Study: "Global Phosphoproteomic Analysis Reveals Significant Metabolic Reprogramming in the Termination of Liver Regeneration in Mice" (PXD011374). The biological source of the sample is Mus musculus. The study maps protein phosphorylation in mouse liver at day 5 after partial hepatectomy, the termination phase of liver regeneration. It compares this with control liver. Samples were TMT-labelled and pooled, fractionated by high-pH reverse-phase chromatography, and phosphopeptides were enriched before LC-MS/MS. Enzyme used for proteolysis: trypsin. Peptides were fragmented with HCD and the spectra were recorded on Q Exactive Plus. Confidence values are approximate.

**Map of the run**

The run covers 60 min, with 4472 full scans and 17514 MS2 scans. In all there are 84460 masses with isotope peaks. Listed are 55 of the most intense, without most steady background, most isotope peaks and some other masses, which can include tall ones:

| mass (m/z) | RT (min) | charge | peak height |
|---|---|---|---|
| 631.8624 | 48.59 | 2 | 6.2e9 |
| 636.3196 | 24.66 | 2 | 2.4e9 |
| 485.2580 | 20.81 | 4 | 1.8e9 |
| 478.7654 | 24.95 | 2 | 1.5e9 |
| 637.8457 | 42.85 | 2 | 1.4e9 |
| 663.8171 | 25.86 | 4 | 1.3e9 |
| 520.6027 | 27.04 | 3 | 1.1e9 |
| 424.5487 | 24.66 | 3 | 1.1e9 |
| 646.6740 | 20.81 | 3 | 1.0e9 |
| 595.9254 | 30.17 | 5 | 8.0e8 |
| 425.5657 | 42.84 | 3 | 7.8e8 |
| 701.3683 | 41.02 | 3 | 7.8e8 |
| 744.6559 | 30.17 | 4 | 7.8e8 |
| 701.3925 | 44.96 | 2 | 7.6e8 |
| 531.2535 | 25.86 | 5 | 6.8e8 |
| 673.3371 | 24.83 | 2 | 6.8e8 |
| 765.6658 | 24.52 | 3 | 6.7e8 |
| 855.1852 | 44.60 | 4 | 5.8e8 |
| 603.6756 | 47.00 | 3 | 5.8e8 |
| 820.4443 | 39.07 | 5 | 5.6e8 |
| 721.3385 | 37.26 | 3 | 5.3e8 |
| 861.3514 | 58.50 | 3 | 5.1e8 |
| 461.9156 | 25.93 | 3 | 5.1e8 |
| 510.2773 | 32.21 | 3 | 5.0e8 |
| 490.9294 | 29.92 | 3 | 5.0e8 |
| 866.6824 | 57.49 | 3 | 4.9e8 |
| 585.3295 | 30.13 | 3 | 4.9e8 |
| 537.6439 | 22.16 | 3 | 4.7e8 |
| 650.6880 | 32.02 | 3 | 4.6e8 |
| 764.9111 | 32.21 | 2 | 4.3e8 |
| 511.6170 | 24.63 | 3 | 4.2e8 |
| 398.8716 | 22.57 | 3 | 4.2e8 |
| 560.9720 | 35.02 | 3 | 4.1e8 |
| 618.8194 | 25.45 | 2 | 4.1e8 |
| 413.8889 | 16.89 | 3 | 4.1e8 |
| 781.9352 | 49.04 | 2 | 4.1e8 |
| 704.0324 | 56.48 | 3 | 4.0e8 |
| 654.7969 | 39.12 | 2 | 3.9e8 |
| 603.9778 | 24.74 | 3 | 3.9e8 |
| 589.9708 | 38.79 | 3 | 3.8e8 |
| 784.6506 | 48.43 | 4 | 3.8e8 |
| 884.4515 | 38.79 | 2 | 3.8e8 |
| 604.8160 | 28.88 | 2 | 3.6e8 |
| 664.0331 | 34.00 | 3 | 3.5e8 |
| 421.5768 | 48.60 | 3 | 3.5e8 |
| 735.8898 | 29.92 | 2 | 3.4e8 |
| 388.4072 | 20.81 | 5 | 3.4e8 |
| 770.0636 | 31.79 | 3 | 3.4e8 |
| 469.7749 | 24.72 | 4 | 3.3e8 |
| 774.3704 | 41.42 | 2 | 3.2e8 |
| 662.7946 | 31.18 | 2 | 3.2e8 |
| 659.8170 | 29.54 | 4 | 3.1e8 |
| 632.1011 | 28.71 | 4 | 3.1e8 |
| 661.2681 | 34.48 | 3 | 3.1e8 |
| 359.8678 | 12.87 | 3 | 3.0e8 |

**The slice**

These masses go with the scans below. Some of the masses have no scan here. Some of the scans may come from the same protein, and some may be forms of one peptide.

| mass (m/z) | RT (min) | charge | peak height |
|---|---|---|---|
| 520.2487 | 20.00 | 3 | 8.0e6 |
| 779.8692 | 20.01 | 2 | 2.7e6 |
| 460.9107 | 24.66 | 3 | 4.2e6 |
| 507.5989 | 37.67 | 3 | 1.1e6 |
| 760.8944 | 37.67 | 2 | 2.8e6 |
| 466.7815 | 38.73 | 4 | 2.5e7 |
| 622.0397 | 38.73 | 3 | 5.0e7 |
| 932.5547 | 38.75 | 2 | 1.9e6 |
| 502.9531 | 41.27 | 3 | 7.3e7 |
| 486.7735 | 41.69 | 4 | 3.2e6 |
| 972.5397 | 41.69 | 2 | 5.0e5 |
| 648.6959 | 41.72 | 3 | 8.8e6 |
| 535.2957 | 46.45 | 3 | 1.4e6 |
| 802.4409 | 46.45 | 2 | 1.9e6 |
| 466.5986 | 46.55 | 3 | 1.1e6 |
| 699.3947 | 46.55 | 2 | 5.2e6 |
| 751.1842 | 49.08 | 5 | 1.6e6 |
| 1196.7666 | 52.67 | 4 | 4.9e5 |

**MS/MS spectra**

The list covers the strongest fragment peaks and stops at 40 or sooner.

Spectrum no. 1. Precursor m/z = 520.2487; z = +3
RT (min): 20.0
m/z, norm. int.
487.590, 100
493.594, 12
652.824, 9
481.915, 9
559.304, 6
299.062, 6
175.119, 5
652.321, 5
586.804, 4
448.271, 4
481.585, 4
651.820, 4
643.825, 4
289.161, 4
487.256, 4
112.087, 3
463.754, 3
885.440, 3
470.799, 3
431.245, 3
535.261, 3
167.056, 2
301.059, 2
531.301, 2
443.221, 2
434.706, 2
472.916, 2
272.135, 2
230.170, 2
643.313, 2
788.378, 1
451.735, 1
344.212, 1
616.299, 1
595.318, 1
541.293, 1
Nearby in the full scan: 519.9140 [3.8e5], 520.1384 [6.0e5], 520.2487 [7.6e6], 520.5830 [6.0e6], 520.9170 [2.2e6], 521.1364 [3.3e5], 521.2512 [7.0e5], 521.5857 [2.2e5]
Top candidate: (+229.16)-NSQPNRYT(+79.97)NR
Probability correct: 99%
Protein: Cyclin-dependent kinase 9 (Cdk9, Q99J95)
What each peak is: 487.590 [precursor-H3PO4^3]; 559.304 [b3]; 175.119 [y1]; 586.804 [b8-H3PO4^2]; 643.825 [b9-H3PO4^2]; 289.161 [y2]; 112.087 [immonium R-NH3]; 463.754 [b6^2]; 431.245 [b2]; 535.261 [y4-H3PO4]; 272.135 [y2-NH3]; 230.170 [intact tag]; 451.735 [y7-H3PO4^2]; 344.212 [b1]; 541.293 [b3-H2O]

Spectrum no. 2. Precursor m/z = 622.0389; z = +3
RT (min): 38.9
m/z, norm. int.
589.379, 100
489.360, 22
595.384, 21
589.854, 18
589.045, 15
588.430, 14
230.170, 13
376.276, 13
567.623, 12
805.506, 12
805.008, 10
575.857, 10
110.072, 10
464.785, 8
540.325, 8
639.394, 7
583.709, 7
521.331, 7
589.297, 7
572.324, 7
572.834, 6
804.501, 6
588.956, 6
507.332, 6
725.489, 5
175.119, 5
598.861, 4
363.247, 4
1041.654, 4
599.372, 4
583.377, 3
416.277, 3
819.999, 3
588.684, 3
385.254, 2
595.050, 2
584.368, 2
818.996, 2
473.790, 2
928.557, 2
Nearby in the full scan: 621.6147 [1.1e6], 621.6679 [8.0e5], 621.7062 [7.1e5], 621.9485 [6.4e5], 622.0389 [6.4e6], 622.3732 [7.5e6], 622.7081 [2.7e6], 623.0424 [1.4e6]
Top candidate: (+229.16)-K(+229.16)NSAS(+79.97)LHVLK(+229.16)
Probability correct: 50%
Competing matches: (+229.16)-K(+229.16)NS(+79.97)ASLHVLK(+229.16) (prob. 50%)
The fragments leave the site open.
Protein: Solute carrier organic anion transporter family member 1B2 (Slco1b2, Q9JJL3)
What each peak is, taking the likeliest candidate: 589.379 [precursor-H3PO4^3]; 489.360 [y2]; 589.854 [b7-H3PO4^2]; 588.430 [y3]; 230.170 [intact tag]; 376.276 [y1]; 110.072 [immonium H]; 464.785 [b5-H3PO4^2]; 639.394 [b8-H3PO4^2]; 521.331 [b6-H3PO4^2]; 725.489 [y4]; 363.247 [y4^2]; 1041.654 [b6-H3PO4]; 928.557 [b5-H3PO4]

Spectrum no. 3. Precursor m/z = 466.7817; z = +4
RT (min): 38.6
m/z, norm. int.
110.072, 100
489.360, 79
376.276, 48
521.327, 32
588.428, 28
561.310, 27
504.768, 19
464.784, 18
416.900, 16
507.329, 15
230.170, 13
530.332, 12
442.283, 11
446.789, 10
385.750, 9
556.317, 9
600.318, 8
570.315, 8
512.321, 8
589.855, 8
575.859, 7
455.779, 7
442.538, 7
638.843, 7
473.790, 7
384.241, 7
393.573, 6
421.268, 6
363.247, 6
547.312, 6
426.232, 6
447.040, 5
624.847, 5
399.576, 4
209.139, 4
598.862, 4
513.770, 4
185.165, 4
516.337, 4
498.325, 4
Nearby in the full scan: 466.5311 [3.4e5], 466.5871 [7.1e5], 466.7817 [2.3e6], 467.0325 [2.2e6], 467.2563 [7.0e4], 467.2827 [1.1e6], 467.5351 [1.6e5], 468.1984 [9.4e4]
Top candidate: (+229.16)-K(+229.16)NS(+79.97)ASLHVLK(+229.16)
Probability correct: 98%
Protein: Solute carrier organic anion transporter family member 1B2 (Slco1b2, Q9JJL3)
What each peak is: 110.072 [immonium H]; 489.360 [y2]; 376.276 [y1]; 521.327 [b6-H3PO4^2]; 588.428 [y3]; 561.310 [b6-H2O^2]; 504.768 [b5-H2O^2]; 464.784 [b5-H3PO4^2]; 230.170 [intact tag]; 442.283 [precursor-H3PO4^4]; 385.750 [b3-H3PO4^2]; 570.315 [b6^2]; 589.855 [b7-H3PO4^2]; 442.538 [precursor-H3PO4^4+i]; 638.843 [b7^2]; 421.268 [b4-H3PO4^2]; 363.247 [y4^2]; 426.232 [b7^3]; 513.770 [b5^2]

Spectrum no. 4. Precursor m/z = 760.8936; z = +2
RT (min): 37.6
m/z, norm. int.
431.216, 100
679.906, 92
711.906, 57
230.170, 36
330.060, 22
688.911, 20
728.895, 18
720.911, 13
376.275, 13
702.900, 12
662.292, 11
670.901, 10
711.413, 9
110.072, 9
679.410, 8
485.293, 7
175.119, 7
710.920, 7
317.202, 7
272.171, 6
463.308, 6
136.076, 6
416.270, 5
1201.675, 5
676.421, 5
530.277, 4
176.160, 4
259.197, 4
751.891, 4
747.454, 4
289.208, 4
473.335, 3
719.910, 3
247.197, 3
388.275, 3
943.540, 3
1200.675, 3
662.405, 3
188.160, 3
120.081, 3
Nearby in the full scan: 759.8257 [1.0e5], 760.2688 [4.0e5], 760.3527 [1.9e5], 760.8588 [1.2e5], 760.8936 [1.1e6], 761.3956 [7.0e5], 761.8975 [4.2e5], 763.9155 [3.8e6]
Top candidate: (+229.16)-SVS(+79.97)TM(+15.99)NLSK(+229.16)
Probability correct: 90%
Competing matches: (+229.16)-SVST(+79.97)M(+15.99)NLSK(+229.16) (prob. 5%)
The fragments leave the site open.
Protein: Ensconsin (Map7, O88735)
What each peak is, taking the likeliest candidate: 711.906 [precursor-H3PO4^2]; 230.170 [intact tag]; 728.895 [precursor-CH4SO^2]; 376.275 [y1]; 485.293 [b3-H3PO4]; 317.202 [b1]; 463.308 [y2]; 416.270 [b2]; 751.891 [precursor-H2O^2]; 289.208 [a1]; 388.275 [a2]

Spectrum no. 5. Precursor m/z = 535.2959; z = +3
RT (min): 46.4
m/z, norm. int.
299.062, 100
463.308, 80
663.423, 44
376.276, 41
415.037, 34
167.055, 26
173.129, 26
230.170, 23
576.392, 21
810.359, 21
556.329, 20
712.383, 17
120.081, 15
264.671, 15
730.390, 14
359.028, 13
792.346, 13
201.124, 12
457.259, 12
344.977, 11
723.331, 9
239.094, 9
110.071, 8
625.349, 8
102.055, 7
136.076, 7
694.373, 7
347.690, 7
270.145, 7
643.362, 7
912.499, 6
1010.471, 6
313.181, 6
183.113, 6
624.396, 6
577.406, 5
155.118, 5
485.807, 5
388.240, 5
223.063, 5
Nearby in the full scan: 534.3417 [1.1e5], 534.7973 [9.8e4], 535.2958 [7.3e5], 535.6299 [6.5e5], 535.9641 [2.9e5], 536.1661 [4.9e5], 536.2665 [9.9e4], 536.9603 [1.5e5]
Top candidate: (+229.16)-SAS(+79.97)VSSISLSK(+229.16)
Probability correct: 95%
Protein: Son of sevenless homolog 1 (Sos1, Q62245)
What each peak is: 463.308 [y2]; 663.423 [y4]; 376.276 [y1]; 173.129 [SI-CO internal]; 230.170 [intact tag]; 576.392 [y3]; 810.359 [b6-H2O]; 556.329 [b4-H3PO4]; 730.390 [b6-H3PO4]; 201.124 [SI internal]; 457.259 [b3-H3PO4]; 723.331 [b5-H2O]; 643.362 [b5-H3PO4]; 1010.471 [b8-H2O]; 183.113 [SI-H2O internal]; 388.240 [b2]

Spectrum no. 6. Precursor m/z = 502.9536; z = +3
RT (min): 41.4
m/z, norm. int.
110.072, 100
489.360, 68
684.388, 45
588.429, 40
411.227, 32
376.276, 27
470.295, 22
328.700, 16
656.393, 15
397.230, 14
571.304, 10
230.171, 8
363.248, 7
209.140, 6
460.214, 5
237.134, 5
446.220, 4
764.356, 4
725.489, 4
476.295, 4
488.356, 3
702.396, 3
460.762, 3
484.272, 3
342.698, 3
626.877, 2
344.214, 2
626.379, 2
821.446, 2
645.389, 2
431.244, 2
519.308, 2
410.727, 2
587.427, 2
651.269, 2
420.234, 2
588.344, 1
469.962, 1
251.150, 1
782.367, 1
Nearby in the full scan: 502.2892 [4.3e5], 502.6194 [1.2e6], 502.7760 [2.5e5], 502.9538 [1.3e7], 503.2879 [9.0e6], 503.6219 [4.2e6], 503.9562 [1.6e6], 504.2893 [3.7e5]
Compared with scan 3, this peptide measures about 357.26 Da lighter. Shared peaks include scan 3's y1, y2, y3 and y4^2. Shifted by that mass, divided by the ion's charge: scan 3's b7^2 to 460.214 (b6^2 here).
Top candidate: (+229.16)-NSAS(+79.97)LHVLK(+229.16)
Probability correct: 50%
Competing matches: (+229.16)-NS(+79.97)ASLHVLK(+229.16) (prob. 45%)
The fragments leave the site open.
Protein: Solute carrier organic anion transporter family member 1B2 (Slco1b2, Q9JJL3)
What each peak is, taking the likeliest candidate: 110.072 [immonium H]; 489.360 [y2]; 684.388 [b5-H3PO4]; 588.429 [y3]; 411.227 [b6-H3PO4^2]; 376.276 [y1]; 470.295 [precursor-H3PO4^3]; 571.304 [b4-H3PO4]; 230.171 [intact tag]; 363.248 [y4^2]; 209.140 [HV-CO internal]; 460.214 [b6^2]; 237.134 [HV internal]; 764.356 [b5-H2O]; 725.489 [y4]; 460.762 [b7-H3PO4^2]; 484.272 [b3-H2O]; 344.214 [b1]; 821.446 [b6-H3PO4]; 431.244 [b2]; 651.269 [b4-H2O]; 251.150 [LH internal]; 782.367 [b5]

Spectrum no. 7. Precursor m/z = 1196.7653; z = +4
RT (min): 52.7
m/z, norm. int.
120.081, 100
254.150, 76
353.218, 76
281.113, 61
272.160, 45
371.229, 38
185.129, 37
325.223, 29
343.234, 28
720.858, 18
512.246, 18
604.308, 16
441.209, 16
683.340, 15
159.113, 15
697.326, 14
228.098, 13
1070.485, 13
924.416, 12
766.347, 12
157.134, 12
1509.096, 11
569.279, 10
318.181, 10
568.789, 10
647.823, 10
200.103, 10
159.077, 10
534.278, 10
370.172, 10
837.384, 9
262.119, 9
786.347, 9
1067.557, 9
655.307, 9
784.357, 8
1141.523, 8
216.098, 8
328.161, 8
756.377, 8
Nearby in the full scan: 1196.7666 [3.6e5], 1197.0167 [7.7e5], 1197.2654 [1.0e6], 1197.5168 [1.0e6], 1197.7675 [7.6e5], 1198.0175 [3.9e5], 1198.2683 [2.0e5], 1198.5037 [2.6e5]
Top candidate: not identified

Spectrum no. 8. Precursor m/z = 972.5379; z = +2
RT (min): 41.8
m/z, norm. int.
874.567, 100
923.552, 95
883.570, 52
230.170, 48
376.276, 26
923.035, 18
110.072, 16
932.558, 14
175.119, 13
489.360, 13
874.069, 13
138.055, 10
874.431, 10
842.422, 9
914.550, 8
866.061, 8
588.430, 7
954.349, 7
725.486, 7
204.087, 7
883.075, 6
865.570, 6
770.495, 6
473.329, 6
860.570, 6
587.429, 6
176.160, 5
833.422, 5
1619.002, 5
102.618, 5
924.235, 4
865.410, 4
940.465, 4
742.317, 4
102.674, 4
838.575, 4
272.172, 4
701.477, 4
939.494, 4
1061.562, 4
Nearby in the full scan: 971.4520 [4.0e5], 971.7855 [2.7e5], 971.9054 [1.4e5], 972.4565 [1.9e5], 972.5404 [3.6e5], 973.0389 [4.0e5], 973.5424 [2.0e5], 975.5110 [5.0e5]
Compared with scan 3, this peptide measures about 79.96 Da heavier. The peaks in common include that scan's y1, y2 and y3.
Top candidate: (+229.16)-K(+229.16)NS(+79.97)AS(+79.97)LHVLK(+229.16)
Probability correct: 99%
Protein: Solute carrier organic anion transporter family member 1B2 (Slco1b2, Q9JJL3)
What each peak is: 923.552 [precursor-H3PO4^2]; 230.170 [intact tag]; 376.276 [y1]; 110.072 [immonium H]; 489.360 [y2]; 588.430 [y3]; 725.486 [y4]; 770.495 [b3-H3PO4]; 587.429 [b1]; 838.575 [y5]; 701.477 [b2]; 939.494 [b4]

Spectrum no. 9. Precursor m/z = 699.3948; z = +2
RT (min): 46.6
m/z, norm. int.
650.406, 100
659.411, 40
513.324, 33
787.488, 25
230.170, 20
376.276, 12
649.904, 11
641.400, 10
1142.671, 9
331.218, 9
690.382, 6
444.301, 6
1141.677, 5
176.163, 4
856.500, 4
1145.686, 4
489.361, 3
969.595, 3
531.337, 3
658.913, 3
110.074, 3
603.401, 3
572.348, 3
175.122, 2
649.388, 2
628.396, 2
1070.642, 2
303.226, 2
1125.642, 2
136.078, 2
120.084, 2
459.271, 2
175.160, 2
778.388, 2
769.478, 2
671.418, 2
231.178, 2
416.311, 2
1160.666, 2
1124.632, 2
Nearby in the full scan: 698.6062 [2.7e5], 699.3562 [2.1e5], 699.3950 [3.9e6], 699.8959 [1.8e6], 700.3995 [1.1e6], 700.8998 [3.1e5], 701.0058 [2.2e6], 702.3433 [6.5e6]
Top candidate: (+229.16)-TLS(+79.97)PSNLK(+229.16)
Probability correct: 95%
Protein: Ensconsin (Map7, O88735)
What each peak is: 650.406 [precursor-H3PO4^2]; 513.324 [b3-H3PO4]; 787.488 [y5]; 230.170 [intact tag]; 376.276 [y1]; 331.218 [b1]; 690.382 [precursor-H2O^2]; 444.301 [b2]; 489.361 [y2]; 969.595 [y7-H3PO4]; 603.401 [y3]; 303.226 [a1]; 769.478 [y5-H2O]; 416.311 [a2]

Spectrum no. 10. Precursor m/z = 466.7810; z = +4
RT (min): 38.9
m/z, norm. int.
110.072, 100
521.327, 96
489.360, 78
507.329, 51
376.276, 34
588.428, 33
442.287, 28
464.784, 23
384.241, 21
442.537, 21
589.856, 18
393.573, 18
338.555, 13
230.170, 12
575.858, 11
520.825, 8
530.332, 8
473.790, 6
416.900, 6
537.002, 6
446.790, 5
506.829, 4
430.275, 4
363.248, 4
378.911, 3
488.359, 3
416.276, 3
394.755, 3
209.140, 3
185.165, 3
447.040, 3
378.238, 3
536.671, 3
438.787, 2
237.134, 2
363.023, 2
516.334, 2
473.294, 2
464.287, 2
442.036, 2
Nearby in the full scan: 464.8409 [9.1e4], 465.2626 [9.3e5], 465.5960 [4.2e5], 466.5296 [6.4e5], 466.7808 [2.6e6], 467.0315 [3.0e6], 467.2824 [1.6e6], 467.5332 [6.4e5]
The same precursor as scan 3 and at about the same time. A modification may sit on another residue here, which would move the fragments between the two sites. The peaks in common include that scan's y1, y2, y3 and y4^2.
Top candidate: (+229.16)-K(+229.16)NSAS(+79.97)LHVLK(+229.16)
Probability correct: 95%
Protein: Solute carrier organic anion transporter family member 1B2 (Slco1b2, Q9JJL3)
What each peak is: 110.072 [immonium H]; 521.327 [b6-H3PO4^2]; 489.360 [y2]; 376.276 [y1]; 588.428 [y3]; 442.287 [precursor-H3PO4^4]; 464.784 [b5-H3PO4^2]; 442.537 [precursor-H3PO4^4+i]; 589.856 [b7-H3PO4^2]; 230.170 [intact tag]; 430.275 [b4^2]; 363.248 [y4^2]; 394.755 [b3^2]; 209.140 [HV-CO internal]; 237.134 [HV internal]

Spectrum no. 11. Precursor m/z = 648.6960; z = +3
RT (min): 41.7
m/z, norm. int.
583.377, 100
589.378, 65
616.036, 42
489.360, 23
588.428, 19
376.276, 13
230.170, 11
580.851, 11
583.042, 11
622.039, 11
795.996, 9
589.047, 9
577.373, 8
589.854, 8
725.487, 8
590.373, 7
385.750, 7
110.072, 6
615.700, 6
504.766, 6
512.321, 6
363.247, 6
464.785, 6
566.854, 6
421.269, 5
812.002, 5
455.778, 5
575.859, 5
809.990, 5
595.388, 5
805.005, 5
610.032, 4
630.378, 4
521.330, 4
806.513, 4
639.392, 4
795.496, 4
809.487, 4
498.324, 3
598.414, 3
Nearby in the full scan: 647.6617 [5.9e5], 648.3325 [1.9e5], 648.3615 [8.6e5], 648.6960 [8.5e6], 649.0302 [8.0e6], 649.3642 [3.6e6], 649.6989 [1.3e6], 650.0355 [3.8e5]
Same neutral mass as scan 8, in a different charge state and at about the same time. Shared peaks include scan 8's y1, y2, y3 and y4.
Top candidate: (+229.16)-K(+229.16)NS(+79.97)AS(+79.97)LHVLK(+229.16)
Probability correct: 99%
Protein: Solute carrier organic anion transporter family member 1B2 (Slco1b2, Q9JJL3)
What each peak is: 616.036 [precursor-H3PO4^3]; 489.360 [y2]; 588.428 [y3]; 376.276 [y1]; 230.170 [intact tag]; 725.487 [y4]; 385.750 [b3-H3PO4^2]; 110.072 [immonium H]; 504.766 [b5-H3PO4^2]; 363.247 [y4^2]; 421.269 [b4-H3PO4^2]

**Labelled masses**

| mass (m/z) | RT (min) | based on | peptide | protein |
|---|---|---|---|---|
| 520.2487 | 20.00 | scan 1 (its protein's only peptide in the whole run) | (+229.16)-NSQPNRYT(+79.97)NR | Cdk9 (rests on one peptide) |
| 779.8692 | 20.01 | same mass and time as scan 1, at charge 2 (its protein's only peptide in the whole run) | (+229.16)-NSQPNRYT(+79.97)NR | Cdk9 (rests on one peptide) |
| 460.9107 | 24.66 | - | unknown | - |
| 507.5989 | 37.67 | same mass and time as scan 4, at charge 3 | (+229.16)-SVS(+79.97)TM(+15.99)NLSK(+229.16) (site uncertain) | Map7 |
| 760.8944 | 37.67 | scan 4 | (+229.16)-SVS(+79.97)TM(+15.99)NLSK(+229.16) (site uncertain) | Map7 |
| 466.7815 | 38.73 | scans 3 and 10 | (+229.16)-K(+229.16)NS(+79.97)ASLHVLK(+229.16) | Slco1b2 |
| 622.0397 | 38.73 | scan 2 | (+229.16)-K(+229.16)NSAS(+79.97)LHVLK(+229.16) (site uncertain) | Slco1b2 |
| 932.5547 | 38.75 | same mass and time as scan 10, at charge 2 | (+229.16)-K(+229.16)NSAS(+79.97)LHVLK(+229.16) | Slco1b2 |
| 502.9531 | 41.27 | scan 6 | (+229.16)-NSAS(+79.97)LHVLK(+229.16) (site uncertain) | Slco1b2 |
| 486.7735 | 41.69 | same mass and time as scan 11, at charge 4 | (+229.16)-K(+229.16)NS(+79.97)AS(+79.97)LHVLK(+229.16) | Slco1b2 |
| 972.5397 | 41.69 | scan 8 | (+229.16)-K(+229.16)NS(+79.97)AS(+79.97)LHVLK(+229.16) | Slco1b2 |
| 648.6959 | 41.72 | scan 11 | (+229.16)-K(+229.16)NS(+79.97)AS(+79.97)LHVLK(+229.16) | Slco1b2 |
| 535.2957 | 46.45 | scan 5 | (+229.16)-SAS(+79.97)VSSISLSK(+229.16) | Sos1 |
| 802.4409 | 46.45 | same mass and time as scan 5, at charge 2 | (+229.16)-SAS(+79.97)VSSISLSK(+229.16) | Sos1 |
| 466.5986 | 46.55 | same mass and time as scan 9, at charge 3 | (+229.16)-TLS(+79.97)PSNLK(+229.16) | Map7 |
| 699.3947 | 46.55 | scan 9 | (+229.16)-TLS(+79.97)PSNLK(+229.16) | Map7 |
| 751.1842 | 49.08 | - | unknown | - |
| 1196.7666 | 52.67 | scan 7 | unknown | - |

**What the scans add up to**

- Scans 2, 3, 6, 8, 10 and 11: 2 peptides of Solute carrier organic anion transporter family member 1B2 (Slco1b2, Q9JJL3). These scans cover residues 286-295 of its 689 residues.
- Scans 4 and 9: 2 peptides of Ensconsin (Map7, O88735). These scans cover residues 181-189 and 314-321 of its 730 residues.